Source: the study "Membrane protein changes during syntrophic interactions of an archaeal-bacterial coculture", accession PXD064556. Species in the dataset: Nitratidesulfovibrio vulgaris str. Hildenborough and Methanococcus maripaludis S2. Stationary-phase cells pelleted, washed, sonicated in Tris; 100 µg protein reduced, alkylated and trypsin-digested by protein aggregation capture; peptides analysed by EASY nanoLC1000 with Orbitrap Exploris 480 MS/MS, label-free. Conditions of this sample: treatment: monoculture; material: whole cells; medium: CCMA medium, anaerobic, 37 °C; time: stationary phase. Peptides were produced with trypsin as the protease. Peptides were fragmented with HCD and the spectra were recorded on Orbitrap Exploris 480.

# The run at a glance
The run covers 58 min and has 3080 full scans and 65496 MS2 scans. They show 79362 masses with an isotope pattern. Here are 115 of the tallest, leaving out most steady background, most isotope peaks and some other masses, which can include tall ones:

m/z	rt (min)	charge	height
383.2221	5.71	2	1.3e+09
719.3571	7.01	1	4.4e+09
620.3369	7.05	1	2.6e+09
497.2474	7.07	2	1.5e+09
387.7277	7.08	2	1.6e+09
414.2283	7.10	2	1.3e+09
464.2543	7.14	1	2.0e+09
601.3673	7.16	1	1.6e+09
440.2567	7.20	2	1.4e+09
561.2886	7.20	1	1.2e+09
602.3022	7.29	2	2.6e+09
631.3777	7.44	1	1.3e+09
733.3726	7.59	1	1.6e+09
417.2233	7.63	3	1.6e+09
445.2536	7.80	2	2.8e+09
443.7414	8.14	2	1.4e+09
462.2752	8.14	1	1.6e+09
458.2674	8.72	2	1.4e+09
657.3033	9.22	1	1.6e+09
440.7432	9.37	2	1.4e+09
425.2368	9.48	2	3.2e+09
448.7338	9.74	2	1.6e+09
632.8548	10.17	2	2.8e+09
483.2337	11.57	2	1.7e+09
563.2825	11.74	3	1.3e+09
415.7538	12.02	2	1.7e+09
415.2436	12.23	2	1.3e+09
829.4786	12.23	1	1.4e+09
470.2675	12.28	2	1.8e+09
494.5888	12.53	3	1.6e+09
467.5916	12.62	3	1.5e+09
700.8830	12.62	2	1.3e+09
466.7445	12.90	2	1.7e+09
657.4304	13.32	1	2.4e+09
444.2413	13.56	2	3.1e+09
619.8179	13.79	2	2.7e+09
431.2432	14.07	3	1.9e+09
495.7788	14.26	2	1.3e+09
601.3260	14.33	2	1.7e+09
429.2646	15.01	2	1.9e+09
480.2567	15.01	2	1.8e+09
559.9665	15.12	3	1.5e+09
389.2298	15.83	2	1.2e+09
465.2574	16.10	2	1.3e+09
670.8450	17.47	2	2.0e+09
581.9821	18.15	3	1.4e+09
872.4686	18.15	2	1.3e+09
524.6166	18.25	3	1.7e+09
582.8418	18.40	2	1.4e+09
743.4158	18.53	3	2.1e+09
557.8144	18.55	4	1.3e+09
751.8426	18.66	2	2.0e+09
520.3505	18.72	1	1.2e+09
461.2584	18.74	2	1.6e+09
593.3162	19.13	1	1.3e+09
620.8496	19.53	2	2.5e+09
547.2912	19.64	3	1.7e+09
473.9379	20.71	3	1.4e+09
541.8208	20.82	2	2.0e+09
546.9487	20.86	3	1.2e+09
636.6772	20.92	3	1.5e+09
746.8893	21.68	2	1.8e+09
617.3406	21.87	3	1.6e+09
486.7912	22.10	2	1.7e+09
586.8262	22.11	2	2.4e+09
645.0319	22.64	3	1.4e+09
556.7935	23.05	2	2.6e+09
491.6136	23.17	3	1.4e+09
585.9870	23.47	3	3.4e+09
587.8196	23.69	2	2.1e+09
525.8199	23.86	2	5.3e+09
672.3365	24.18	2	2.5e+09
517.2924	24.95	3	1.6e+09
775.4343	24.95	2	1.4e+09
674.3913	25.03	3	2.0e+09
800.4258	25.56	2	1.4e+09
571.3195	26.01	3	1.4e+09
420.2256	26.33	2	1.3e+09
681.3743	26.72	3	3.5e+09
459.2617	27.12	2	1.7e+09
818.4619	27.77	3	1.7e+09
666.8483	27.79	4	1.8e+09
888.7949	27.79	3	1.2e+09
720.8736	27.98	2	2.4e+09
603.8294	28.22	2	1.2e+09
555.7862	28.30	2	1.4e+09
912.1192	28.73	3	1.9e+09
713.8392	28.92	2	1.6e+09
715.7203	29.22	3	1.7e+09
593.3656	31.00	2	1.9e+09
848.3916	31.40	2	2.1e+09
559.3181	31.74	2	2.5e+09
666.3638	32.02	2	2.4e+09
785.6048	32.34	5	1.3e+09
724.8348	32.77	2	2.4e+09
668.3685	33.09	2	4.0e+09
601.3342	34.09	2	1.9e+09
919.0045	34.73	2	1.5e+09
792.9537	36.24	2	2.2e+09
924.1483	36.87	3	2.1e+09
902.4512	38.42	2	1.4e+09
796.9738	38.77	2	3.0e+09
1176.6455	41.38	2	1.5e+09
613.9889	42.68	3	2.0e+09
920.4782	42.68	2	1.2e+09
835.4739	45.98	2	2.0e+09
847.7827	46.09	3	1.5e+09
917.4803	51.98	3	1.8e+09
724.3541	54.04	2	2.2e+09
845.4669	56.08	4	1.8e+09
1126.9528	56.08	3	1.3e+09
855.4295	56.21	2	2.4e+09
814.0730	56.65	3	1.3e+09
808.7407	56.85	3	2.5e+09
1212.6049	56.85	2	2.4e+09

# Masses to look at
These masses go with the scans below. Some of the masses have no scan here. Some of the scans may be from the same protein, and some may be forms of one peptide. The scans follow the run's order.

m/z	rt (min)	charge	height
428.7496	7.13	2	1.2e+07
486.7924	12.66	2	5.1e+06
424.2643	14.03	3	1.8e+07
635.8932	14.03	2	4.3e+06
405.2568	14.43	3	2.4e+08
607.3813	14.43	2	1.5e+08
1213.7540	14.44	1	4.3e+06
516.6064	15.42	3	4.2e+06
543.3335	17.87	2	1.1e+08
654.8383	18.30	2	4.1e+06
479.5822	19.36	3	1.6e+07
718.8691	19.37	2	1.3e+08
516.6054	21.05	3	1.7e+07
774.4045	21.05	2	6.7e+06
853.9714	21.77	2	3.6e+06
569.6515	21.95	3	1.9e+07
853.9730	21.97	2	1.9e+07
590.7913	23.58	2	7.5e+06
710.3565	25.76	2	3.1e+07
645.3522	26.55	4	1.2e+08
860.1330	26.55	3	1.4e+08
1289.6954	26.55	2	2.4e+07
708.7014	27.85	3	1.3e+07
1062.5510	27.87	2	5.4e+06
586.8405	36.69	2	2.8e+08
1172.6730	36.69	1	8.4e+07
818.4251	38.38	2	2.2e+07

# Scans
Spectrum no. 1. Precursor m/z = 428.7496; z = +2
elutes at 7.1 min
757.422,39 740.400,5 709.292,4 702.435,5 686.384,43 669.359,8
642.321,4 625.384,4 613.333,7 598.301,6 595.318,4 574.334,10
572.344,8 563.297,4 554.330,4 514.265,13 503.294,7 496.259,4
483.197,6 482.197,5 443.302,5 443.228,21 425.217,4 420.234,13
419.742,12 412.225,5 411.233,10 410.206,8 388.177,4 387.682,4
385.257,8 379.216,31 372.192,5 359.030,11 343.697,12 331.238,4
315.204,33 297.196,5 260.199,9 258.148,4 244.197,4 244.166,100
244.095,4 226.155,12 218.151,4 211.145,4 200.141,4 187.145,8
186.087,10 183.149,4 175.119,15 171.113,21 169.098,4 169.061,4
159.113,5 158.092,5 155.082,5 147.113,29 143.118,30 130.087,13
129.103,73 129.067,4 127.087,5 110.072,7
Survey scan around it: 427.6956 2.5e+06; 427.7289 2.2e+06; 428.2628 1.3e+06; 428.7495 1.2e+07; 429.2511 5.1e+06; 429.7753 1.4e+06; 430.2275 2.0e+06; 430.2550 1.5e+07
What it could be:
1. VANEKAPK, 99%
Protein: Aspartate--tRNA(Asp/Asn) ligase (aspS, Q6LWU0)
Annotated peaks: 147.11 -> y1+, 244.17 -> y2+, 315.20 -> y3+, 443.30 -> y4+, 572.34 -> y5+, 686.38 -> y6+, 343.70 -> y6++, 757.42 -> y7+, 379.22 -> y7++, 171.11 -> b2+, 613.33 -> b6+, 129.10 -> y1-H2O+, 130.09 -> y1-NH3+, 226.16 -> y2-H2O+, 554.33 -> y5-H2O+, 669.36 -> y6-NH3+, 740.40 -> y7-NH3+, 595.32 -> b6-H2O+, 143.12 -> a2+, 419.74 -> prec-H2O++, 420.23 -> prec-NH3++, 158.09 -> int(AN-CO), 169.10 -> int(AP), 186.09 -> int(AN), 200.14 -> int(KA), 244.10 -> int(NE), 258.15 -> int(EK), 372.19 -> int(NEK), 443.23 -> int(ANEK)

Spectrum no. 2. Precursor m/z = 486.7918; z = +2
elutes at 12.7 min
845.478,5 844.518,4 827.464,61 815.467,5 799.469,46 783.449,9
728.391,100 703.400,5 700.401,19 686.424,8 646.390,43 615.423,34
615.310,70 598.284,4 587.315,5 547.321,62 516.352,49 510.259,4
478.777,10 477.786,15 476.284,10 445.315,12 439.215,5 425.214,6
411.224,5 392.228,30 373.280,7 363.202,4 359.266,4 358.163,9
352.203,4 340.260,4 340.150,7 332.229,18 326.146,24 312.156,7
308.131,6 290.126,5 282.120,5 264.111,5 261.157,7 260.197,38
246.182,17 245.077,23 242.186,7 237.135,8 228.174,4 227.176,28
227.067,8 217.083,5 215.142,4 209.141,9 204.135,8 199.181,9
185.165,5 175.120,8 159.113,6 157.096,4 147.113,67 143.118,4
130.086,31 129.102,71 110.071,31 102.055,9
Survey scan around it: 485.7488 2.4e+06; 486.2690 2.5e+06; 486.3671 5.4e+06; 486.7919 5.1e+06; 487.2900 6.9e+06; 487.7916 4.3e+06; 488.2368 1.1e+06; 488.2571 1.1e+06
What it could be:
1. EDIVAIKGK, 99%
Protein: Aspartate--tRNA(Asp/Asn) ligase (aspS, Q6LWU0)
Annotated peaks: 147.11 -> y1+, 204.14 -> y2+, 332.23 -> y3+, 445.32 -> y4+, 516.35 -> y5+, 615.42 -> y6+, 245.08 -> b2+, 358.16 -> b3+, 129.10 -> y1-H2O+, 130.09 -> y1-NH3+, 227.07 -> b2-H2O+, 340.15 -> b3-H2O+, 439.22 -> b4-H2O+, 510.26 -> b5-H2O+, 102.06 -> a1+, 217.08 -> a2+, 477.79 -> prec-H2O++

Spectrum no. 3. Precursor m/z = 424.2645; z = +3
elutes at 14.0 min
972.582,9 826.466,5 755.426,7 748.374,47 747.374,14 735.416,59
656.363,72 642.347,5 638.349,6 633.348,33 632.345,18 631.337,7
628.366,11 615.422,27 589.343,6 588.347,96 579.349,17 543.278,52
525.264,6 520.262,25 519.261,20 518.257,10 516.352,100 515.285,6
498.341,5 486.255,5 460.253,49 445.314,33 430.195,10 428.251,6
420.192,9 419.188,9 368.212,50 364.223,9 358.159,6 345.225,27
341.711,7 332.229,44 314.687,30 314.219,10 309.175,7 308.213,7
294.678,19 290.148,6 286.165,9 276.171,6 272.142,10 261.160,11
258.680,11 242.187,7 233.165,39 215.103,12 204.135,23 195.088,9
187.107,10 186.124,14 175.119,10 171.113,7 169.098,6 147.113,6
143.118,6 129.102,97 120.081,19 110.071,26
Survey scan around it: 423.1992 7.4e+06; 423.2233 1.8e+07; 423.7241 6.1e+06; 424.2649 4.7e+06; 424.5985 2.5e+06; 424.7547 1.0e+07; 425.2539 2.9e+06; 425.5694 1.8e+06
Compared with scan 2, this peptide measures about 298.20 Da heavier. Recurring here: scan 2's y1+, y2+, y3+, y4+, y5+ and y6+. Moved by the same mass: scan 2's b2+ to 543.28 (b5+ here), b3+ to 656.36 (b6+ here).
What it could be:
1. LGKEDIVAIKGK, 99%
Protein: Aspartate--tRNA(Asp/Asn) ligase (aspS, Q6LWU0)
Annotated peaks: 147.11 -> y1+, 204.14 -> y2+, 332.23 -> y3+, 445.31 -> y4+, 516.35 -> y5+, 258.68 -> y5++, 615.42 -> y6+, 308.21 -> y6++, 972.58 -> y9+, 579.35 -> y11++, 171.11 -> b2+, 428.25 -> b4+, 543.28 -> b5+, 272.14 -> b5++, 656.36 -> b6+, 755.43 -> b7+, 826.47 -> b8+, 129.10 -> y1-H2O+, 186.12 -> y2-H2O+, 187.11 -> y2-NH3+, 314.22 -> y3-H2O+, 525.26 -> b5-H2O+, 638.35 -> b6-H2O+, 143.12 -> a2+, 515.29 -> a5+, 628.37 -> a6+, 358.16 -> int(EDI), 430.20 -> int(GKED), 486.26 -> int(KEDI)

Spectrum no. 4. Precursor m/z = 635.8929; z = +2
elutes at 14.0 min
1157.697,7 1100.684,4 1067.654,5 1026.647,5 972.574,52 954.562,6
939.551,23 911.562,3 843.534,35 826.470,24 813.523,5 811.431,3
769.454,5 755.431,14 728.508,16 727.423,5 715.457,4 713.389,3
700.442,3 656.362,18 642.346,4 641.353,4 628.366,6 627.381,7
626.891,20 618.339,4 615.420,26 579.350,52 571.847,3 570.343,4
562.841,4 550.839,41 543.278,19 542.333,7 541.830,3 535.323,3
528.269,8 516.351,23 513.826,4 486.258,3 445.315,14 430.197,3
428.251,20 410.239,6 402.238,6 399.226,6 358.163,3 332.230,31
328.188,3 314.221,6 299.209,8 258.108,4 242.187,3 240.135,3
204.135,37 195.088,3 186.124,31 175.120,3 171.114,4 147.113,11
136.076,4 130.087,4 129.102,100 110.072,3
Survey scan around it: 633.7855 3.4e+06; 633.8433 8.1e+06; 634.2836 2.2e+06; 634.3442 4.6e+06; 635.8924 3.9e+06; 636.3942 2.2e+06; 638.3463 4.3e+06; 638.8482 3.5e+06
The same neutral mass as scan 3, in a different charge state and at about the same time. Recurring here: scan 3's y1+, y2+, y3+, y4+, y5+, y6+, y9+ and y11++.
What it could be:
1. LGKEDIVAIKGK, 99%
Protein: Aspartate--tRNA(Asp/Asn) ligase (aspS, Q6LWU0)
Annotated peaks: 147.11 -> y1+, 204.14 -> y2+, 332.23 -> y3+, 445.32 -> y4+, 516.35 -> y5+, 615.42 -> y6+, 728.51 -> y7+, 843.53 -> y8+, 972.57 -> y9+, 550.84 -> y10++, 1157.70 -> y11+, 579.35 -> y11++, 171.11 -> b2+, 299.21 -> b3+, 428.25 -> b4+, 543.28 -> b5+, 656.36 -> b6+, 755.43 -> b7+, 826.47 -> b8+, 939.55 -> b9+, 1067.65 -> b10+, 562.84 -> b11++, 129.10 -> y1-H2O+, 130.09 -> y1-NH3+, 186.12 -> y2-H2O+, 314.22 -> y3-H2O+, 954.56 -> y9-H2O+, 541.83 -> y10-H2O++, 570.34 -> y11-H2O++, 410.24 -> b4-H2O+, 628.37 -> a6+, 911.56 -> a9+, 626.89 -> prec-H2O++, 627.38 -> prec-NH3++, 242.19 -> int(IK), 328.19 -> int(DIV), 358.16 -> int(EDI), 399.23 -> int(DIVA), 430.20 -> int(GKED), 486.26 -> int(KEDI)

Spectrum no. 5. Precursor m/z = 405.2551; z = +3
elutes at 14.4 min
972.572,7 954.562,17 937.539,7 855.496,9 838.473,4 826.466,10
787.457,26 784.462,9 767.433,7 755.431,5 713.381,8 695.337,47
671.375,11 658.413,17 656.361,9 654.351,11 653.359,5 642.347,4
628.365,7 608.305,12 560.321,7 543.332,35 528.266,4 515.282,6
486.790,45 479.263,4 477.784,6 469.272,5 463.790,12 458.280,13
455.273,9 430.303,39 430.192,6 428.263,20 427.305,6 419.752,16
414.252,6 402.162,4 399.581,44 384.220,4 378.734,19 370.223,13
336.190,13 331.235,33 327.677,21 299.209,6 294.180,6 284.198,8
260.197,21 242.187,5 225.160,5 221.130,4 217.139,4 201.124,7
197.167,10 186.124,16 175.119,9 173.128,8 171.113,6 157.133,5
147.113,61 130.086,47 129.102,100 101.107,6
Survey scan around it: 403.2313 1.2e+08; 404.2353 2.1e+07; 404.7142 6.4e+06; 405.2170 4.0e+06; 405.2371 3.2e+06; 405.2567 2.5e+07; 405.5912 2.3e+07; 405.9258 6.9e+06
What it could be:
1. KLGKEDIVAIK, 99%
Protein: Aspartate--tRNA(Asp/Asn) ligase (aspS, Q6LWU0)
Annotated peaks: 147.11 -> y1+, 260.20 -> y2+, 331.24 -> y3+, 430.30 -> y4+, 658.41 -> y6+, 787.46 -> y7+, 458.28 -> y8++, 972.57 -> y9+, 486.79 -> y9++, 543.33 -> y10++, 242.19 -> b2+, 299.21 -> b3+, 427.31 -> b4+, 671.38 -> b6+, 336.19 -> b6++, 784.46 -> b7+, 954.56 -> b9+, 477.78 -> b9++, 129.10 -> y1-H2O+, 130.09 -> y1-NH3+, 225.16 -> b2-NH3+, 653.36 -> b6-H2O+, 654.35 -> b6-NH3+, 327.68 -> b6-NH3++, 767.43 -> b7-NH3+, 384.22 -> b7-NH3++, 937.54 -> b9-NH3+, 469.27 -> b9-NH3++, 101.11 -> a1+, 399.58 -> prec-NH3+++, 171.11 -> int(LG), 186.12 -> int(GK), 284.20 -> int(IVA), 430.19 -> int(GKED)

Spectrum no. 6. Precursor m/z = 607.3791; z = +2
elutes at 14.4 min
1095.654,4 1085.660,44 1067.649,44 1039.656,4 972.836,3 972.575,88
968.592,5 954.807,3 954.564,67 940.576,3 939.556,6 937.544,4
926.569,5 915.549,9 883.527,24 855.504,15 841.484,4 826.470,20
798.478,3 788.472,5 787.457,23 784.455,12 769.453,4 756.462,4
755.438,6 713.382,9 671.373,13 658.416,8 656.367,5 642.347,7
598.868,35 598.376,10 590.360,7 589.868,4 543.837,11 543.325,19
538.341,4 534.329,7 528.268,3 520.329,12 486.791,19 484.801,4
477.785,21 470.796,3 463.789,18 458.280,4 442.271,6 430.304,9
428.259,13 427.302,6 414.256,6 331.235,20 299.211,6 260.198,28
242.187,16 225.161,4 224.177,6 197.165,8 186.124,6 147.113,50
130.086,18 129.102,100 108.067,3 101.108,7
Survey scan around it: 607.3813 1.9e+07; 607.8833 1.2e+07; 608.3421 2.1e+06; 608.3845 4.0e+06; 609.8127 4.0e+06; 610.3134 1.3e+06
The same neutral mass as scan 5, in a different charge state and at about the same time. The peaks in common include scan 5's y2+, y3+, y4+, y6+, y7+, y8++, y9+ and y9++.
What it could be:
1. KLGKEDIVAIK, 99%
Protein: Aspartate--tRNA(Asp/Asn) ligase (aspS, Q6LWU0)
Annotated peaks: 147.11 -> y1+, 260.20 -> y2+, 331.24 -> y3+, 430.30 -> y4+, 658.42 -> y6+, 787.46 -> y7+, 915.55 -> y8+, 458.28 -> y8++, 972.58 -> y9+, 486.79 -> y9++, 1085.66 -> y10+, 242.19 -> b2+, 299.21 -> b3+, 427.30 -> b4+, 671.37 -> b6+, 784.46 -> b7+, 883.53 -> b8+, 442.27 -> b8++, 954.56 -> b9+, 477.79 -> b9++, 1067.65 -> b10+, 534.33 -> b10++, 129.10 -> y1-H2O+, 130.09 -> y1-NH3+, 769.45 -> y7-H2O+, 224.18 -> b2-H2O+, 225.16 -> b2-NH3+, 538.34 -> b5-H2O+, 937.54 -> b9-NH3+, 101.11 -> a1+, 756.46 -> a7+, 926.57 -> a9+, 1039.66 -> a10+, 598.38 -> prec-H2O++, 598.87 -> prec-NH3++, 186.12 -> int(GK)

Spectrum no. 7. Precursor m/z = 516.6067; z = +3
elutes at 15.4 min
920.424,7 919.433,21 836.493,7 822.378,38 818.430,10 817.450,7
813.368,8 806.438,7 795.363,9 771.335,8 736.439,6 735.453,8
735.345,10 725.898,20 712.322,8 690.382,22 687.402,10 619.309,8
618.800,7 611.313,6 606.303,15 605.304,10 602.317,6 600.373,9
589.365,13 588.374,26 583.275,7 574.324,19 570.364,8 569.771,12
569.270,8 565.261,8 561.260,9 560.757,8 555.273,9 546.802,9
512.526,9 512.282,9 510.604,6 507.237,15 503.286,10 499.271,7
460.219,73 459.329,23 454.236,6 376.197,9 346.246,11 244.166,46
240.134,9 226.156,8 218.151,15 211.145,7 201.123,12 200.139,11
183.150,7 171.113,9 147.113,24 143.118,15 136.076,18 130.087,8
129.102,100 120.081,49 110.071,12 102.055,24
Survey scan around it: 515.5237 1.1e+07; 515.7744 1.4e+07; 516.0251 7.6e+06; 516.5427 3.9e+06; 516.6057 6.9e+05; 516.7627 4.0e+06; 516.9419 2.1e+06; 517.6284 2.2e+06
What it could be:
1. [-17.0265]-QKVDEETFEIAKK, 95%
2. [-17.0265]-QKVDEETFEIKAK, 5%
These differ by one swap of neighbours.
Protein: Aspartate--tRNA(Asp/Asn) ligase (aspS, Q6LWU0)
Annotated peaks (best match): 147.11 -> y1+, 346.25 -> y3+, 459.33 -> y4+, 588.37 -> y5+, 735.45 -> y6+, 836.49 -> y7+, 605.30 -> y10++, 240.13 -> b2+, 454.24 -> b4+, 583.28 -> b5+, 712.32 -> b6+, 813.37 -> b7+, 129.10 -> y1-H2O+, 130.09 -> y1-NH3+, 570.36 -> y5-H2O+, 565.26 -> b5-H2O+, 795.36 -> b7-H2O+, 510.60 -> prec-H2O+++, 102.06 -> imm(E), 120.08 -> imm(F)
Apparently also in the isolation window: IPSEVMGGSR/2 at m/z 516.76, with 211.15 -> b2+, 376.20 -> y4+, 507.24 -> y5+, 606.30 -> y6+, 735.35 -> y7+, 822.38 -> y8+, 919.43 -> y9+

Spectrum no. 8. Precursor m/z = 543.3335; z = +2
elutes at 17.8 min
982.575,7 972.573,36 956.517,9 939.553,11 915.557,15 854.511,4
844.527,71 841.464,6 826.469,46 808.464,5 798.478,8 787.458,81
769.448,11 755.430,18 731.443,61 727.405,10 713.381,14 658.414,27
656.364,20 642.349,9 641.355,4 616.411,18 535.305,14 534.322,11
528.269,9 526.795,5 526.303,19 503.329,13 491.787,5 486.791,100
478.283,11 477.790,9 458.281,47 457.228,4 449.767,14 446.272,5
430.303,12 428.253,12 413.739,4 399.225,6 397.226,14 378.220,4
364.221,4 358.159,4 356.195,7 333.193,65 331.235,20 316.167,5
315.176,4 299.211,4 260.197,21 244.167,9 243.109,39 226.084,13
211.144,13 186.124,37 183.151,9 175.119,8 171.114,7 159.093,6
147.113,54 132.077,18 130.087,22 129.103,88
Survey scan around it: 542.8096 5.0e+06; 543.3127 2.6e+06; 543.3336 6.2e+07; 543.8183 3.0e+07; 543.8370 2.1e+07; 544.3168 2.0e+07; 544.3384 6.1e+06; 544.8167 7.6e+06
Against scan 5, this peptide measures about 128.09 Da lighter. Recurring here: that scan's y2+, y3+, y4+, y6+, y7+, y8++, y9+ and y9++. Shifted by that mass, divided by the ion's charge: scan 5's b3+ to 171.11 (b2+ here), b4+ to 299.21 (b3+ here), b7+ to 656.36 (b6+ here), b9+ to 826.47 (b8+ here), b9++ to 413.74 (b8++ here).
What it could be:
1. LGKEDIVAIK, 99%
Protein: Aspartate--tRNA(Asp/Asn) ligase (aspS, Q6LWU0)
Annotated peaks: 147.11 -> y1+, 260.20 -> y2+, 331.24 -> y3+, 430.30 -> y4+, 658.41 -> y6+, 787.46 -> y7+, 915.56 -> y8+, 458.28 -> y8++, 972.57 -> y9+, 486.79 -> y9++, 171.11 -> b2+, 299.21 -> b3+, 428.25 -> b4+, 656.36 -> b6+, 755.43 -> b7+, 378.22 -> b7++, 826.47 -> b8+, 413.74 -> b8++, 939.55 -> b9+, 129.10 -> y1-H2O+, 130.09 -> y1-NH3+, 769.45 -> y7-H2O+, 449.77 -> y8-NH3++, 477.79 -> y9-H2O++, 808.46 -> b8-H2O+, 798.48 -> a8+, 534.32 -> prec-H2O++, 186.12 -> int(GK), 358.16 -> int(EDI), 399.23 -> int(DIVA), 457.23 -> int(EDIV)
Apparently also in the isolation window: NQIDLSLKR/2 at m/z 543.82, with 175.12 -> y1+, 243.11 -> b2+, 356.20 -> b3+, 503.33 -> y4+, 616.41 -> y5+, 731.44 -> y6+, 844.53 -> y7+

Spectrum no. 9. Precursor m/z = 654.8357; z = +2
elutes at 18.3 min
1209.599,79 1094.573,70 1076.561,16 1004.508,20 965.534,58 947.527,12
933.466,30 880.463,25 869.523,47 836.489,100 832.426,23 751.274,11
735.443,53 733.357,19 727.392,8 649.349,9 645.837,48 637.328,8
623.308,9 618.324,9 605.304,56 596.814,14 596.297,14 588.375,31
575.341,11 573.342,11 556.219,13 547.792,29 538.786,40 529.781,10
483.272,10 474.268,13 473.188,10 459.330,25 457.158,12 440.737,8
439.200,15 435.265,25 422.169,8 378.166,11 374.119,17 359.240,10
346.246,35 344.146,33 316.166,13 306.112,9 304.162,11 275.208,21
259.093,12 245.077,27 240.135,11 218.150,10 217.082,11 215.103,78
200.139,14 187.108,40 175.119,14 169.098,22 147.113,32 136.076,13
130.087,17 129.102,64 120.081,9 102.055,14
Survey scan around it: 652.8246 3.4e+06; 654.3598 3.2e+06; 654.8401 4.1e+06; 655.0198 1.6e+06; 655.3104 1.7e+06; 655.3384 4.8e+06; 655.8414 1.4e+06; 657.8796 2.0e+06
Relative to scan 7, this peptide measures about 239.14 Da lighter. Recurring here: that scan's y1+, y3+, y4+, y5+, y6+, y7+ and y10++. Shifted by that mass: scan 7's b6+ to 473.19 (b4+ here).
What it could be:
1. VDEETFEIAKK, 90%
Protein: Aspartate--tRNA(Asp/Asn) ligase (aspS, Q6LWU0)
Annotated peaks: 147.11 -> y1+, 275.21 -> y2+, 346.25 -> y3+, 459.33 -> y4+, 588.38 -> y5+, 735.44 -> y6+, 836.49 -> y7+, 965.53 -> y8+, 483.27 -> y8++, 1094.57 -> y9+, 547.79 -> y9++, 1209.60 -> y10+, 605.30 -> y10++, 215.10 -> b2+, 344.15 -> b3+, 473.19 -> b4+, 129.10 -> y1-H2O+, 130.09 -> y1-NH3+, 947.53 -> y8-H2O+, 474.27 -> y8-H2O++, 1076.56 -> y9-H2O+, 538.79 -> y9-H2O++, 596.30 -> y10-H2O++, 187.11 -> a2+, 645.84 -> prec-H2O++, 200.14 -> int(AK), 217.08 -> int(DE-CO), 245.08 -> int(DE), 259.09 -> int(EE), 374.12 -> int(DEE), 378.17 -> int(ETF), 102.06 -> imm(E), 120.08 -> imm(F)

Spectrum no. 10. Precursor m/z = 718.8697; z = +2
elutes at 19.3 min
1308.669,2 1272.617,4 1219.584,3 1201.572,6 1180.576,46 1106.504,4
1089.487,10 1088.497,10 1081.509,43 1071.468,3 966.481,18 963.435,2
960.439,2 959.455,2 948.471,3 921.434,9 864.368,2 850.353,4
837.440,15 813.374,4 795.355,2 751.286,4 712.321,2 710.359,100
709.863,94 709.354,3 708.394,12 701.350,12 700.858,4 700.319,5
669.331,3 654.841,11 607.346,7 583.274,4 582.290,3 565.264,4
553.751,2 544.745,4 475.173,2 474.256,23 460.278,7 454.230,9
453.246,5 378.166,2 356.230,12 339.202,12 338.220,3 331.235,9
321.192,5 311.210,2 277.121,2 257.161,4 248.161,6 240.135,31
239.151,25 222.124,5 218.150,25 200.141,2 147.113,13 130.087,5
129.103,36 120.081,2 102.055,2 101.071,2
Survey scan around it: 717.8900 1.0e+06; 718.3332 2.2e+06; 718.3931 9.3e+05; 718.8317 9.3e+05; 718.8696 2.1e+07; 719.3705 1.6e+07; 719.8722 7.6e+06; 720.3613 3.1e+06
What it could be:
1. QKVDEETFEIAK, 99%
Protein: Aspartate--tRNA(Asp/Asn) ligase (aspS, Q6LWU0)
Annotated peaks: 147.11 -> y1+, 218.15 -> y2+, 331.24 -> y3+, 460.28 -> y4+, 607.35 -> y5+, 708.39 -> y6+, 837.44 -> y7+, 966.48 -> y8+, 1081.51 -> y9+, 1180.58 -> y10+, 1308.67 -> y11+, 654.84 -> y11++, 257.16 -> b2+, 356.23 -> b3+, 1106.50 -> b9+, 553.75 -> b9++, 1219.58 -> b10+, 129.10 -> y1-H2O+, 130.09 -> y1-NH3+, 200.14 -> y2-H2O+, 948.47 -> y8-H2O+, 239.15 -> b2-H2O+, 240.14 -> b2-NH3+, 338.22 -> b3-H2O+, 339.20 -> b3-NH3+, 453.25 -> b4-H2O+, 454.23 -> b4-NH3+, 582.29 -> b5-H2O+, 583.27 -> b5-NH3+, 712.32 -> b6-NH3+, 959.46 -> b8-H2O+, 960.44 -> b8-NH3+, 1088.50 -> b9-H2O+, 544.75 -> b9-H2O++, 1201.57 -> b10-H2O+, 1272.62 -> b11-H2O+, 101.07 -> a1+, 709.86 -> prec-H2O++, 710.36 -> prec-NH3++, 277.12 -> int(FE), 378.17 -> int(ETF), 102.06 -> imm(E), 120.08 -> imm(F)

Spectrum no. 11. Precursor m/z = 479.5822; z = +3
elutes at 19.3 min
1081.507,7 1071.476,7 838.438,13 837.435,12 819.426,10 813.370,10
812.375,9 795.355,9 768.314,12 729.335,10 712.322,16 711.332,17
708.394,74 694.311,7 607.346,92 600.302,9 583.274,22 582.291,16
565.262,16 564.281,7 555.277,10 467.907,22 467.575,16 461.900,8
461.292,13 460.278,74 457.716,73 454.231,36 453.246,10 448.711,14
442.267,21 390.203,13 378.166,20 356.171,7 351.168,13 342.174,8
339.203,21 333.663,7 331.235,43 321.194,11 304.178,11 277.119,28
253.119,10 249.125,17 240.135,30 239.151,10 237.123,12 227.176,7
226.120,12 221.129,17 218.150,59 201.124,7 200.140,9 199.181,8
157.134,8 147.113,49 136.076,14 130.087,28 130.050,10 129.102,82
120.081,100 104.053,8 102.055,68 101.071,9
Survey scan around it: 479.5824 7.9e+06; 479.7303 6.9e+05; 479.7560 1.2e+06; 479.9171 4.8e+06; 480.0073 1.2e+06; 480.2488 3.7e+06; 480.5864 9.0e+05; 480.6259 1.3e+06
Same neutral mass as scan 10, at another charge and at about the same time. The peaks in common include scan 10's y1+, y2+, y3+, y4+, y5+, y6+, y7+ and y9+.
What it could be:
1. QKVDEETFEIAK, 99%
Protein: Aspartate--tRNA(Asp/Asn) ligase (aspS, Q6LWU0)
Annotated peaks: 147.11 -> y1+, 218.15 -> y2+, 331.24 -> y3+, 460.28 -> y4+, 607.35 -> y5+, 304.18 -> y5++, 708.39 -> y6+, 837.44 -> y7+, 1081.51 -> y9+, 600.30 -> b5+, 129.10 -> y1-H2O+, 130.09 -> y1-NH3+, 200.14 -> y2-H2O+, 201.12 -> y2-NH3+, 442.27 -> y4-H2O+, 819.43 -> y7-H2O+, 239.15 -> b2-H2O+, 240.14 -> b2-NH3+, 120.08 -> b2-H2O++, 339.20 -> b3-NH3+, 453.25 -> b4-H2O+, 454.23 -> b4-NH3+, 582.29 -> b5-H2O+, 583.27 -> b5-NH3+, 711.33 -> b6-H2O+, 712.32 -> b6-NH3+, 356.17 -> b6-H2O++, 812.38 -> b7-H2O+, 813.37 -> b7-NH3+, 101.07 -> a1+, 221.13 -> int(TF-CO), 249.13 -> int(TF), 277.12 -> int(FE), 378.17 -> int(ETF), 390.20 -> int(FEI), 102.06 -> imm(E), 838.44 -> y7+ M+1

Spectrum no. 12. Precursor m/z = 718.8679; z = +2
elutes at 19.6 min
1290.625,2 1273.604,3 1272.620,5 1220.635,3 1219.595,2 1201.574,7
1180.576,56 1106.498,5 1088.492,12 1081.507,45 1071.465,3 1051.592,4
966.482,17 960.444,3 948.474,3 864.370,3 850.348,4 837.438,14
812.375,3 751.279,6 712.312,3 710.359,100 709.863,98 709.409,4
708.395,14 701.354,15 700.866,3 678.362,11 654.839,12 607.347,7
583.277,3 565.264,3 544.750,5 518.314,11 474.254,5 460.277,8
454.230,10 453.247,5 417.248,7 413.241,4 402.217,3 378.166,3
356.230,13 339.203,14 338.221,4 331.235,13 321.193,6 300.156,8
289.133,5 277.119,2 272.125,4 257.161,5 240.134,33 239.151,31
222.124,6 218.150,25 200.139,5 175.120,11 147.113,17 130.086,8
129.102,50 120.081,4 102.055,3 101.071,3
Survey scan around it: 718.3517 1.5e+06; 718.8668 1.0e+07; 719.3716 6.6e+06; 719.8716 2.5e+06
The same neutral mass as scan 11, at another charge and at about the same time. Shared peaks include scan 11's y1+, y2+, y3+, y4+, y5+, y6+, y7+ and y9+.
What it could be:
1. QKVDEETFEIAK, 99%
Protein: Aspartate--tRNA(Asp/Asn) ligase (aspS, Q6LWU0)
Annotated peaks: 147.11 -> y1+, 218.15 -> y2+, 331.24 -> y3+, 460.28 -> y4+, 607.35 -> y5+, 708.40 -> y6+, 837.44 -> y7+, 966.48 -> y8+, 1081.51 -> y9+, 1180.58 -> y10+, 654.84 -> y11++, 257.16 -> b2+, 356.23 -> b3+, 1106.50 -> b9+, 1219.60 -> b10+, 1290.63 -> b11+, 129.10 -> y1-H2O+, 130.09 -> y1-NH3+, 200.14 -> y2-H2O+, 948.47 -> y8-H2O+, 239.15 -> b2-H2O+, 240.13 -> b2-NH3+, 338.22 -> b3-H2O+, 339.20 -> b3-NH3+, 453.25 -> b4-H2O+, 454.23 -> b4-NH3+, 583.28 -> b5-NH3+, 712.31 -> b6-NH3+, 812.38 -> b7-H2O+, 1088.49 -> b9-H2O+, 544.75 -> b9-H2O++, 1201.57 -> b10-H2O+, 1272.62 -> b11-H2O+, 1273.60 -> b11-NH3+, 101.07 -> a1+, 709.86 -> prec-H2O++, 710.36 -> prec-NH3++, 277.12 -> int(FE), 378.17 -> int(ETF), 102.06 -> imm(E), 120.08 -> imm(F)

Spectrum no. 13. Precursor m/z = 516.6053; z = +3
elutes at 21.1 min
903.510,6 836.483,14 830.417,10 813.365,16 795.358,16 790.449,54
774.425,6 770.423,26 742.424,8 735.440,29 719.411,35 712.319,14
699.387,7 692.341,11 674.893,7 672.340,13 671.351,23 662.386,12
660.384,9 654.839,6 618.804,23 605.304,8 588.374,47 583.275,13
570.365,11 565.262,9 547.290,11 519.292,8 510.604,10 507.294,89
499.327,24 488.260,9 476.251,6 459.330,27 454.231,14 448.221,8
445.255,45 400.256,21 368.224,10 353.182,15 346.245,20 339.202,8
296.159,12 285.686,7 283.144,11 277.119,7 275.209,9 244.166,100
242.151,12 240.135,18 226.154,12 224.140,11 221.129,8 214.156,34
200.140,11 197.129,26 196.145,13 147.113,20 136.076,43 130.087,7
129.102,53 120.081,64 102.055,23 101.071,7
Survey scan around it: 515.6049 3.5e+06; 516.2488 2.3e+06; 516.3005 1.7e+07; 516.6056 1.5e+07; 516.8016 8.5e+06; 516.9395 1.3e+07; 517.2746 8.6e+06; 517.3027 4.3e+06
Same precursor as scan 7, but 6 min later. Recurring here: scan 7's b7+, y1+, y3+, y4+, y5+, y6+, y7+ and y10++.
What it could be:
1. [-17.0265]-QKVDEETFEIAKK, 99%
Protein: Aspartate--tRNA(Asp/Asn) ligase (aspS, Q6LWU0)
Annotated peaks: 147.11 -> y1+, 275.21 -> y2+, 346.25 -> y3+, 459.33 -> y4+, 588.37 -> y5+, 735.44 -> y6+, 368.22 -> y6++, 836.48 -> y7+, 605.30 -> y10++, 654.84 -> y11++, 240.14 -> b2+, 339.20 -> b3+, 454.23 -> b4+, 583.28 -> b5+, 712.32 -> b6+, 813.37 -> b7+, 129.10 -> y1-H2O+, 130.09 -> y1-NH3+, 570.37 -> y5-H2O+, 285.69 -> y5-H2O++, 565.26 -> b5-H2O+, 795.36 -> b7-H2O+, 692.34 -> b12-H2O++, 510.60 -> prec-H2O+++, 101.07 -> imm(Q), 102.06 -> imm(E), 120.08 -> imm(F)
Apparently also in the isolation window: QLAGYVGVPK/2 at m/z 516.30, with 242.15 -> b2+, 244.17 -> y2+, 400.26 -> y4+, 499.33 -> y5+, 662.39 -> y6+, 719.41 -> y7+, 790.45 -> y8+

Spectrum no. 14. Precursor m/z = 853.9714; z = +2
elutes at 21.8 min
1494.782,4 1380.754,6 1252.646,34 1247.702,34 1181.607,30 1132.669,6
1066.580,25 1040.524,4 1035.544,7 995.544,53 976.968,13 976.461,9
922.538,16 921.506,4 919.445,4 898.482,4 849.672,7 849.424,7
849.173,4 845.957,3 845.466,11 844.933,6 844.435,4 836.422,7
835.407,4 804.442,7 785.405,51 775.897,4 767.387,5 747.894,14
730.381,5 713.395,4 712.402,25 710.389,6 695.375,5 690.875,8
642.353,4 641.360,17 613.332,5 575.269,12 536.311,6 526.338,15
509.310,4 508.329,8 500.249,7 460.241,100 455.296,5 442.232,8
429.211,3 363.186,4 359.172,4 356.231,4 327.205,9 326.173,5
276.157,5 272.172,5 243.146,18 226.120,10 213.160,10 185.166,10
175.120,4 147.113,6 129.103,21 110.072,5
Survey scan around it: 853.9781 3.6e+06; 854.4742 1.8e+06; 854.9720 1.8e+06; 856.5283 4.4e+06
What it could be:
1. VLNKADAPLPLDPSEK, 99%
Protein: Aspartate--tRNA(Asp/Asn) ligase (aspS, Q6LWU0)
Annotated peaks: 147.11 -> y1+, 276.16 -> y2+, 363.19 -> y3+, 460.24 -> y4+, 575.27 -> y5+, 785.41 -> y7+, 898.48 -> y8+, 995.54 -> y9+, 1066.58 -> y10+, 1181.61 -> y11+, 1252.65 -> y12+, 1380.75 -> y13+, 690.88 -> y13++, 1494.78 -> y14+, 747.89 -> y14++, 804.44 -> y15++, 213.16 -> b2+, 327.21 -> b3+, 455.30 -> b4+, 526.34 -> b5+, 641.36 -> b6+, 712.40 -> b7+, 922.54 -> b9+, 1132.67 -> b11+, 1247.70 -> b12+, 129.10 -> y1-H2O+, 442.23 -> y4-H2O+, 767.39 -> y7-H2O+, 508.33 -> b5-H2O+, 509.31 -> b5-NH3+, 695.38 -> b7-NH3+, 185.17 -> a2+, 845.47 -> prec-NH3++, 243.15 -> int(NK), 326.17 -> int(PLD), 356.23 -> int(LNK), 429.21 -> int(NKAD), 536.31 -> int(PLPLD)

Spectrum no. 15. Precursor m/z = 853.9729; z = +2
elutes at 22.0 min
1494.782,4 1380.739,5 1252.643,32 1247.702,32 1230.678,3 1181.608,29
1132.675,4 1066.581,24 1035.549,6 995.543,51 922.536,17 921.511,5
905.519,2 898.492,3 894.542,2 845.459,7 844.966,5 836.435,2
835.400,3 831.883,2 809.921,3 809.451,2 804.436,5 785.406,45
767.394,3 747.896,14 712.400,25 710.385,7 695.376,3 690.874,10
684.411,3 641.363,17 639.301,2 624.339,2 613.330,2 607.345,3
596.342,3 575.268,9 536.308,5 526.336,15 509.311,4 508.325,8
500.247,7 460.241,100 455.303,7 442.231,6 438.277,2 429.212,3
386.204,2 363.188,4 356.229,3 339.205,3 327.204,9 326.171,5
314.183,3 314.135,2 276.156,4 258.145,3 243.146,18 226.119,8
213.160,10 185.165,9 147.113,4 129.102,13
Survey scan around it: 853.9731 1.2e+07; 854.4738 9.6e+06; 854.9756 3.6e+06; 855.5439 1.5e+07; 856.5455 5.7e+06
Same precursor as scan 14 and at about the same time. Recurring here: that scan's y10+, y11+, y12+, y13+, y13++, y14+, y14++ and y15++.
What it could be:
1. VLNKADAPLPLDPSEK, 99%
Protein: Aspartate--tRNA(Asp/Asn) ligase (aspS, Q6LWU0)
Annotated peaks: 147.11 -> y1+, 276.16 -> y2+, 363.19 -> y3+, 460.24 -> y4+, 575.27 -> y5+, 785.41 -> y7+, 898.49 -> y8+, 995.54 -> y9+, 1066.58 -> y10+, 1181.61 -> y11+, 1252.64 -> y12+, 1380.74 -> y13+, 690.87 -> y13++, 1494.78 -> y14+, 747.90 -> y14++, 804.44 -> y15++, 213.16 -> b2+, 327.20 -> b3+, 455.30 -> b4+, 526.34 -> b5+, 641.36 -> b6+, 712.40 -> b7+, 809.45 -> b8+, 922.54 -> b9+, 1132.68 -> b11+, 1247.70 -> b12+, 129.10 -> y1-H2O+, 258.15 -> y2-H2O+, 442.23 -> y4-H2O+, 767.39 -> y7-H2O+, 438.28 -> b4-NH3+, 508.33 -> b5-H2O+, 509.31 -> b5-NH3+, 624.34 -> b6-NH3+, 695.38 -> b7-NH3+, 905.52 -> b9-NH3+, 1230.68 -> b12-NH3+, 185.17 -> a2+, 894.54 -> a9+, 844.97 -> prec-H2O++, 845.46 -> prec-NH3++, 243.15 -> int(NK), 314.14 -> int(PSE), 314.18 -> int(NKA), 326.17 -> int(PLD), 356.23 -> int(LNK), 386.20 -> int(KADA), 429.21 -> int(NKAD), 536.31 -> int(PLPLD), 639.30 -> int(PLDPSE)

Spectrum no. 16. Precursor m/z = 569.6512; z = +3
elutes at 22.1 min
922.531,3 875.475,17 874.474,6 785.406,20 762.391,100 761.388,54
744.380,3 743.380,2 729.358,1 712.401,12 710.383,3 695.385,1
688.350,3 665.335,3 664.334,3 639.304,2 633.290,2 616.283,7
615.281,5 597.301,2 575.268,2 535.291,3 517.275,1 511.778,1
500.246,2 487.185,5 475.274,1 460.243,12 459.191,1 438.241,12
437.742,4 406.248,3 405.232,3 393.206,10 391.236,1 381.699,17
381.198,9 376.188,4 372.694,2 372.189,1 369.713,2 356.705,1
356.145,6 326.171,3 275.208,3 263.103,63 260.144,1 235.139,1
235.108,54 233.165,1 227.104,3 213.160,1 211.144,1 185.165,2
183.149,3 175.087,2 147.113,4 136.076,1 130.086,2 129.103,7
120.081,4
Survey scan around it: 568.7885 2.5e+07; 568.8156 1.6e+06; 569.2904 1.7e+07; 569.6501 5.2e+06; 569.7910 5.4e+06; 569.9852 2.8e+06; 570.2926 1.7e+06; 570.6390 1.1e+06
The same neutral mass as scan 15, in a different charge state and at about the same time. Recurring here: that scan's b2+, b7+, b9+, y1+, y4+, y5+ and y7+.
What it could be:
1. VLNKADAPLPLDPSEK, 90%
Protein: Aspartate--tRNA(Asp/Asn) ligase (aspS, Q6LWU0)
Annotated peaks: 147.11 -> y1+, 460.24 -> y4+, 575.27 -> y5+, 688.35 -> y6+, 785.41 -> y7+, 393.21 -> y7++, 213.16 -> b2+, 712.40 -> b7+, 356.71 -> b7++, 405.23 -> b8++, 922.53 -> b9+, 129.10 -> y1-H2O+, 130.09 -> y1-NH3+, 185.17 -> a2+

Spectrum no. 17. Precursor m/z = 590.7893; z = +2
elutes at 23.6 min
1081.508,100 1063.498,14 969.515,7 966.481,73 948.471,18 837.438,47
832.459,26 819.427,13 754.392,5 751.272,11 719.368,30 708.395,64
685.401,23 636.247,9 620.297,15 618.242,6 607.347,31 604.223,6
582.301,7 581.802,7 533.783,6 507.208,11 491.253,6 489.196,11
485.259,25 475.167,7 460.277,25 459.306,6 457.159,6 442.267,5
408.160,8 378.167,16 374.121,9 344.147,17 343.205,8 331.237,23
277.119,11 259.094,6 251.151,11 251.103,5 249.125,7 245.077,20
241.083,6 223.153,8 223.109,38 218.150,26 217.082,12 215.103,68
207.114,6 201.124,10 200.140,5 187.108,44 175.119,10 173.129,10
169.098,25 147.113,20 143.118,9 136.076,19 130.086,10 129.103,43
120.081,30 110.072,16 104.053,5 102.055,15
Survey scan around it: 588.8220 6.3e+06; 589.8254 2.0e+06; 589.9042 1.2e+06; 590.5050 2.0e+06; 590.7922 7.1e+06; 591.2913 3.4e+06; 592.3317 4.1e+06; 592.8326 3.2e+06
Relative to scan 9, the neutral mass is about 128.09 Da lighter. Recurring here: scan 9's b2+, b3+ and y1+. Shifted by that mass: that scan's y3+ to 218.15 (y2+ here), y4+ to 331.24 (y3+ here), y5+ to 460.28 (y4+ here), y6+ to 607.35 (y5+ here), y7+ to 708.40 (y6+ here).
What it could be:
1. VDEETFEIAK, 99%
Protein: Aspartate--tRNA(Asp/Asn) ligase (aspS, Q6LWU0)
Annotated peaks: 147.11 -> y1+, 218.15 -> y2+, 331.24 -> y3+, 460.28 -> y4+, 607.35 -> y5+, 708.40 -> y6+, 837.44 -> y7+, 966.48 -> y8+, 1081.51 -> y9+, 215.10 -> b2+, 344.15 -> b3+, 129.10 -> y1-H2O+, 130.09 -> y1-NH3+, 200.14 -> y2-H2O+, 201.12 -> y2-NH3+, 442.27 -> y4-H2O+, 819.43 -> y7-H2O+, 948.47 -> y8-H2O+, 1063.50 -> y9-H2O+, 187.11 -> a2+, 217.08 -> int(DE-CO), 241.08 -> int(EE-H2O), 245.08 -> int(DE), 249.13 -> int(TF), 259.09 -> int(EE), 277.12 -> int(FE), 374.12 -> int(DEE), 378.17 -> int(ETF), 475.17 -> int(DEET), 491.25 -> int(TFEI), 507.21 -> int(EETF), 102.06 -> imm(E), 120.08 -> imm(F)

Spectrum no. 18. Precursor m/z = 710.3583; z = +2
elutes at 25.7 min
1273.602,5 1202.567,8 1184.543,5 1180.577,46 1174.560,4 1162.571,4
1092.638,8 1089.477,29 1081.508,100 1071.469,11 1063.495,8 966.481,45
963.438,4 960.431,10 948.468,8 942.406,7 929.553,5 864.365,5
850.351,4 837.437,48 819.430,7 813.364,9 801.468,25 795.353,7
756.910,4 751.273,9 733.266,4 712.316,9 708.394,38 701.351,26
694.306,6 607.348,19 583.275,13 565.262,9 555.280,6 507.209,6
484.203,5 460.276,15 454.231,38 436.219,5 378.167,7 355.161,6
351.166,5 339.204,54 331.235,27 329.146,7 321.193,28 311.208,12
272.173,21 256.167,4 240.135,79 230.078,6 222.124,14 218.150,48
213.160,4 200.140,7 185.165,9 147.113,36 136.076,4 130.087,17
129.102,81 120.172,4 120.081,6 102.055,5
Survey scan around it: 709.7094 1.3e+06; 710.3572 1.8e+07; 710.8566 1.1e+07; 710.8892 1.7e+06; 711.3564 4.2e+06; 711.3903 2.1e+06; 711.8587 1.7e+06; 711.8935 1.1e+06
Against scan 12, this peptide measures about 17.02 Da lighter. Recurring here: that scan's y3+, y4+, y5+, y6+, y7+, y8+, y9+ and y10+. Moved by the same mass: that scan's b2+ to 240.14, b3+ to 339.20, b9+ to 1089.48, b10+ to 1202.57, b11+ to 1273.60.
What it could be:
1. [-17.0265]-QKVDEETFEIAK, 99%
Protein: Aspartate--tRNA(Asp/Asn) ligase (aspS, Q6LWU0)
Annotated peaks: 147.11 -> y1+, 218.15 -> y2+, 331.24 -> y3+, 460.28 -> y4+, 607.35 -> y5+, 708.39 -> y6+, 837.44 -> y7+, 966.48 -> y8+, 1081.51 -> y9+, 1180.58 -> y10+, 240.14 -> b2+, 339.20 -> b3+, 454.23 -> b4+, 583.28 -> b5+, 712.32 -> b6+, 813.36 -> b7+, 960.43 -> b8+, 1089.48 -> b9+, 1202.57 -> b10+, 1273.60 -> b11+, 129.10 -> y1-H2O+, 130.09 -> y1-NH3+, 200.14 -> y2-H2O+, 819.43 -> y7-H2O+, 948.47 -> y8-H2O+, 1063.50 -> y9-H2O+, 1162.57 -> y10-H2O+, 222.12 -> b2-H2O+, 321.19 -> b3-H2O+, 436.22 -> b4-H2O+, 565.26 -> b5-H2O+, 694.31 -> b6-H2O+, 795.35 -> b7-H2O+, 1071.47 -> b9-H2O+, 1184.54 -> b10-H2O+, 311.21 -> a3+, 555.28 -> a5+, 1174.56 -> a10+, 701.35 -> prec-H2O++, 378.17 -> int(ETF), 507.21 -> int(EETF), 102.06 -> imm(E), 120.08 -> imm(F)

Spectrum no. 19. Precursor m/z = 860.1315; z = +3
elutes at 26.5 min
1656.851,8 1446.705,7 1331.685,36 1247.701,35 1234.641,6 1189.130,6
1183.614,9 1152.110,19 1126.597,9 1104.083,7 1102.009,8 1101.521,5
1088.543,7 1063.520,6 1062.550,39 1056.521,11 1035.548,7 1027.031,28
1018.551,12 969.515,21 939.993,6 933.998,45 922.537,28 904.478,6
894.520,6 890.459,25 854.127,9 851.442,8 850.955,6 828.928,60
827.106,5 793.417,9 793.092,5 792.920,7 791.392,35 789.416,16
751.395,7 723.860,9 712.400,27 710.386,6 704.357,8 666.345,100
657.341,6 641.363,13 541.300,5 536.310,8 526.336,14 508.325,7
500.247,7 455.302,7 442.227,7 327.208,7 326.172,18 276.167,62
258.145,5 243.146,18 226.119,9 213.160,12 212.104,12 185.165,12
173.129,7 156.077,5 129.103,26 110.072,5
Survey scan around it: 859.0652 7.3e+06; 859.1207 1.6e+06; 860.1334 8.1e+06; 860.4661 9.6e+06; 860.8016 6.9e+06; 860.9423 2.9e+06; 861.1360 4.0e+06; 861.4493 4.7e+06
Against scan 16, the neutral mass is about 871.44 Da heavier. Recurring here: scan 16's b2+, b7+ and b9+. Shifted by that mass, divided by the ion's charge: that scan's y1+ to 1018.55 (y9+ here), y4+ to 1331.69 (y12+ here), y5+ to 1446.71 (y13+ here), y7+ to 1656.85 (y15+ here), y7++ to 828.93 (y15++ here).
What it could be:
1. VLNKADAPLPLDPSEKVSAEIDTR, 99%
Protein: Aspartate--tRNA(Asp/Asn) ligase (aspS, Q6LWU0)
Annotated peaks: 276.17 -> y2+, 704.36 -> y6+, 791.39 -> y7+, 890.46 -> y8+, 1018.55 -> y9+, 1234.64 -> y11+, 1331.69 -> y12+, 666.35 -> y12++, 1446.71 -> y13+, 723.86 -> y13++, 1656.85 -> y15+, 828.93 -> y15++, 934.00 -> y17++, 969.52 -> y18++, 1027.03 -> y19++, 1062.55 -> y20++, 1126.60 -> y21++, 751.40 -> y21+++, 1183.61 -> y22++, 789.42 -> y22+++, 827.11 -> y23+++, 213.16 -> b2+, 455.30 -> b4+, 526.34 -> b5+, 641.36 -> b6+, 712.40 -> b7+, 922.54 -> b9+, 1247.70 -> b12+, 1152.11 -> b22++, 657.34 -> y12-H2O++, 508.33 -> b5-H2O+, 185.17 -> a2+, 854.13 -> prec-H2O+++, 243.15 -> int(NK), 258.15 -> int(EK), 326.17 -> int(PLD), 536.31 -> int(PLPLD), 541.30 -> int(PSEKV)

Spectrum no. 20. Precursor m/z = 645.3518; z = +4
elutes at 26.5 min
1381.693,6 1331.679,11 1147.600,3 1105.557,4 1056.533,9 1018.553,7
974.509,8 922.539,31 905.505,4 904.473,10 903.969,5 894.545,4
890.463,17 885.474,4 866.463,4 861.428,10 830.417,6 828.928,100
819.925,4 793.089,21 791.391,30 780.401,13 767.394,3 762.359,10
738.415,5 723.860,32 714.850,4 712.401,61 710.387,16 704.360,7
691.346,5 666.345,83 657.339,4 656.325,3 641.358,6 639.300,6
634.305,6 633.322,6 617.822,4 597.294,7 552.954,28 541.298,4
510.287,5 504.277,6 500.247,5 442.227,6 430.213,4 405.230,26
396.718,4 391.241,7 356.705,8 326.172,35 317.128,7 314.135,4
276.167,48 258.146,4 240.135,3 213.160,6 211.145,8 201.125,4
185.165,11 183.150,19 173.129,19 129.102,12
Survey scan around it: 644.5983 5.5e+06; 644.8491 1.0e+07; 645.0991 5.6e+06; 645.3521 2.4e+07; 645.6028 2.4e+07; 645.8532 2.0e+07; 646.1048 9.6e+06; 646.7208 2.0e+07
Same neutral mass as scan 19, at another charge and at about the same time. Shared peaks include scan 19's y6+, y7+, y8+, y9+, y12+, y12++, y13++ and y15++.
What it could be:
1. VLNKADAPLPLDPSEKVSAEIDTR, 99%
Protein: Aspartate--tRNA(Asp/Asn) ligase (aspS, Q6LWU0)
Annotated peaks: 276.17 -> y2+, 504.28 -> y4+, 633.32 -> y5+, 704.36 -> y6+, 791.39 -> y7+, 890.46 -> y8+, 1018.55 -> y9+, 1147.60 -> y10+, 617.82 -> y11++, 1331.68 -> y12+, 666.35 -> y12++, 723.86 -> y13++, 780.40 -> y14++, 828.93 -> y15++, 552.95 -> y15+++, 885.47 -> y16++, 213.16 -> b2+, 641.36 -> b6+, 712.40 -> b7+, 356.71 -> b7++, 405.23 -> b8++, 922.54 -> b9+, 657.34 -> y12-H2O++, 714.85 -> y13-H2O++, 819.93 -> y15-H2O++, 396.72 -> b8-NH3++, 905.51 -> b9-NH3+, 185.17 -> a2+, 894.55 -> a9+, 183.15 -> int(PL-CO), 211.15 -> int(PL), 240.14 -> int(EK-H2O), 258.15 -> int(EK), 314.14 -> int(PSE), 326.17 -> int(PLD), 442.23 -> int(PSEK), 541.30 -> int(PSEKV), 639.30 -> int(PLDPSE)
Apparently also in the isolation window: NAMLVQMAEQR/2 at m/z 645.82, with 317.13 -> b3+, 430.21 -> b4+, 762.36 -> y6+, 861.43 -> y7+, 974.51 -> y8+, 1105.56 -> y9+

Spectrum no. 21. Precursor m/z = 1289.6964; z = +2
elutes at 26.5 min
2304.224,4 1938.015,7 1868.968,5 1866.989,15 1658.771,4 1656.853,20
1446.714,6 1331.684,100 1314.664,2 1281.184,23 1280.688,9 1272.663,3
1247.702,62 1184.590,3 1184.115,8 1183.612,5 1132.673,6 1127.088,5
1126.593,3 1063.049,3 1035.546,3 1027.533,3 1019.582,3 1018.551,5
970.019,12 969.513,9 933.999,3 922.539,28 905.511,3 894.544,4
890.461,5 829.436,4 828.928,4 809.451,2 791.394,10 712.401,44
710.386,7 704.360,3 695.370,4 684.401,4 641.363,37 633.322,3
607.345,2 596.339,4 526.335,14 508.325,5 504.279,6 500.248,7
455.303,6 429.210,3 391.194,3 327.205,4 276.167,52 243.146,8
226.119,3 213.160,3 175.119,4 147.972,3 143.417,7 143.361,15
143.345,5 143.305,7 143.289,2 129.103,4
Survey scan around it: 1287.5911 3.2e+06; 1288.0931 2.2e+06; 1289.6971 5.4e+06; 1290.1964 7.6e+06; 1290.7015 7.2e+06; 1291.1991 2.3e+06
The same neutral mass as scan 20, in a different charge state and at about the same time. The peaks in common include scan 20's y4+, y5+, y6+, y7+, y8+, y9+, y12+ and y15++.
What it could be:
1. VLNKADAPLPLDPSEKVSAEIDTR, 99%
Protein: Aspartate--tRNA(Asp/Asn) ligase (aspS, Q6LWU0)
Annotated peaks: 175.12 -> y1+, 276.17 -> y2+, 391.19 -> y3+, 504.28 -> y4+, 633.32 -> y5+, 704.36 -> y6+, 791.39 -> y7+, 890.46 -> y8+, 1018.55 -> y9+, 1331.68 -> y12+, 1446.71 -> y13+, 1656.85 -> y15+, 828.93 -> y15++, 1866.99 -> y17+, 934.00 -> y17++, 1938.02 -> y18+, 969.51 -> y18++, 1126.59 -> y21++, 1183.61 -> y22++, 213.16 -> b2+, 327.21 -> b3+, 455.30 -> b4+, 526.34 -> b5+, 641.36 -> b6+, 712.40 -> b7+, 809.45 -> b8+, 922.54 -> b9+, 1019.58 -> b10+, 1132.67 -> b11+, 1247.70 -> b12+, 1314.66 -> y12-NH3+, 508.33 -> b5-H2O+, 695.37 -> b7-NH3+, 905.51 -> b9-NH3+, 684.40 -> a7+, 894.54 -> a9+, 1280.69 -> prec-H2O++, 1281.18 -> prec-NH3++, 243.15 -> int(NK), 429.21 -> int(NKAD), 829.44 -> y15++ M+1, 970.02 -> y18++ M+1, 1127.09 -> y21++ M+1, 1184.12 -> y22++ M+1

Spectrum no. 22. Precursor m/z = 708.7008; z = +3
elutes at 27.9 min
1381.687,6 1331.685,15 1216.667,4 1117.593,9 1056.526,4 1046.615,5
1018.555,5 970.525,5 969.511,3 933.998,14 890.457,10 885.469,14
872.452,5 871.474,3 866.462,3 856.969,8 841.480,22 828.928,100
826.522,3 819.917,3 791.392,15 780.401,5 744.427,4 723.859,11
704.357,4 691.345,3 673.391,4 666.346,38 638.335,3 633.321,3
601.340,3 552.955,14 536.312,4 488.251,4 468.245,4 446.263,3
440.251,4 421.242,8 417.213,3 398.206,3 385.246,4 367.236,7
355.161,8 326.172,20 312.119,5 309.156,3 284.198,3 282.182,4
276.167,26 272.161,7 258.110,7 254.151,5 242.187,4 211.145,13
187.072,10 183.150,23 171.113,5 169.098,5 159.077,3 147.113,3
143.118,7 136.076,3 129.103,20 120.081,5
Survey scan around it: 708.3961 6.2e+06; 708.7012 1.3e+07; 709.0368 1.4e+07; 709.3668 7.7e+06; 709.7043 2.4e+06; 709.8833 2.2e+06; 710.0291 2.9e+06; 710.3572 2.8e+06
Relative to scan 19, the neutral mass is about 454.29 Da lighter. The peaks in common include that scan's y7+, y9+, y12+, y12++, y13++, y15++, y17++ and y18++. Shifted by that mass: scan 19's b6+ to 187.07 (b2+ here), b7+ to 258.11 (b3+ here), b9+ to 468.25 (b5+ here).
What it could be:
1. ADAPLPLDPSEKVSAEIDTR, 99%
Protein: Aspartate--tRNA(Asp/Asn) ligase (aspS, Q6LWU0)
Annotated peaks: 276.17 -> y2+, 633.32 -> y5+, 704.36 -> y6+, 791.39 -> y7+, 1018.56 -> y9+, 1331.69 -> y12+, 666.35 -> y12++, 723.86 -> y13++, 780.40 -> y14++, 828.93 -> y15++, 885.47 -> y16++, 934.00 -> y17++, 969.51 -> y18++, 187.07 -> b2+, 258.11 -> b3+, 355.16 -> b4+, 468.25 -> b5+, 890.46 -> b9+, 819.92 -> y15-H2O++, 872.45 -> b9-H2O+, 159.08 -> a2+, 440.25 -> a5+, 169.10 -> int(AP), 183.15 -> int(PL-CO), 211.15 -> int(PL), 282.18 -> int(APL), 326.17 -> int(PLD), 536.31 -> int(PLPLD)

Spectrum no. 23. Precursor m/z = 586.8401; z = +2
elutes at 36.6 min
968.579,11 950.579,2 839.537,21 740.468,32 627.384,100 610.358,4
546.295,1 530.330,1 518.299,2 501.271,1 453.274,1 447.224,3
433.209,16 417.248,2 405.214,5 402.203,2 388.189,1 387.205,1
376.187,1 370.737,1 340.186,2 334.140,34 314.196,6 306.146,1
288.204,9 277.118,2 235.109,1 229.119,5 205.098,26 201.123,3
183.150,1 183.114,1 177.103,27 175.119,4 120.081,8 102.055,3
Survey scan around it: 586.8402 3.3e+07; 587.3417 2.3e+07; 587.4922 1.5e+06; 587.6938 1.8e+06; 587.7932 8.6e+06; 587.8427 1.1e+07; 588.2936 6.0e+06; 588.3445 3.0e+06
What it could be:
1. GFEVIPIEIR, 99%
Protein: Aspartate--tRNA(Asp/Asn) ligase (aspS, Q6LWU0)
Annotated peaks: 175.12 -> y1+, 288.20 -> y2+, 417.25 -> y3+, 530.33 -> y4+, 627.38 -> y5+, 314.20 -> y5++, 740.47 -> y6+, 370.74 -> y6++, 839.54 -> y7+, 968.58 -> y8+, 205.10 -> b2+, 334.14 -> b3+, 433.21 -> b4+, 546.30 -> b5+, 610.36 -> y5-NH3+, 177.10 -> a2+, 306.15 -> a3+, 405.21 -> a4+, 518.30 -> a5+, 201.12 -> int(EV-CO), 229.12 -> int(EV), 277.12 -> int(FE), 340.19 -> int(PIE), 376.19 -> int(FEV), 453.27 -> int(IPIE), 102.06 -> imm(E), 120.08 -> imm(F)

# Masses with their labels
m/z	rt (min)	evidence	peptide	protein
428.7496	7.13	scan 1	VANEKAPK	aspS
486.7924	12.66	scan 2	EDIVAIKGK	aspS
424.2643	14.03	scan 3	LGKEDIVAIKGK	aspS
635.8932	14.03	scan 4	LGKEDIVAIKGK	aspS
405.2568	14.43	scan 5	KLGKEDIVAIK	aspS
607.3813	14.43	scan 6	KLGKEDIVAIK	aspS
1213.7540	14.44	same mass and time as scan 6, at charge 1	KLGKEDIVAIK	aspS
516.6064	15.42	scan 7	[-17.0265]-QKVDEETFEIAKK	aspS
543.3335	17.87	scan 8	LGKEDIVAIK	aspS
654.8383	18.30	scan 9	VDEETFEIAKK	aspS
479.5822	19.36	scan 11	QKVDEETFEIAK	aspS
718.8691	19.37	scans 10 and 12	QKVDEETFEIAK	aspS
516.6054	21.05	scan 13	[-17.0265]-QKVDEETFEIAKK	aspS
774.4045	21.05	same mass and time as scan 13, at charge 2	[-17.0265]-QKVDEETFEIAKK	aspS
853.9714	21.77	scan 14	VLNKADAPLPLDPSEK	aspS
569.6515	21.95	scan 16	VLNKADAPLPLDPSEK	aspS
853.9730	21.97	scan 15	VLNKADAPLPLDPSEK	aspS
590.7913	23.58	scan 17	VDEETFEIAK	aspS
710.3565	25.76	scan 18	[-17.0265]-QKVDEETFEIAK	aspS
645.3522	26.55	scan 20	VLNKADAPLPLDPSEKVSAEIDTR	aspS
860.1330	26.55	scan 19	VLNKADAPLPLDPSEKVSAEIDTR	aspS
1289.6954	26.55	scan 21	VLNKADAPLPLDPSEKVSAEIDTR	aspS
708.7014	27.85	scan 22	ADAPLPLDPSEKVSAEIDTR	aspS
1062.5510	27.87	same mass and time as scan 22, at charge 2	ADAPLPLDPSEKVSAEIDTR	aspS
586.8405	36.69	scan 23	GFEVIPIEIR	aspS
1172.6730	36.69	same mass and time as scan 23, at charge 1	GFEVIPIEIR	aspS
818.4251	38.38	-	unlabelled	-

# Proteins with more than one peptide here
- Scans 1, 2, 3, 4, 5, 6, 7, 8, 9, 10, 11, 12, 13, 14, 15, 16, 17, 18, 19, 20, 21, 22 and 23: 13 peptides of Aspartate--tRNA(Asp/Asn) ligase (aspS, Q6LWU0). These scans cover residues 59-83 and 85-126 of its 438 residues.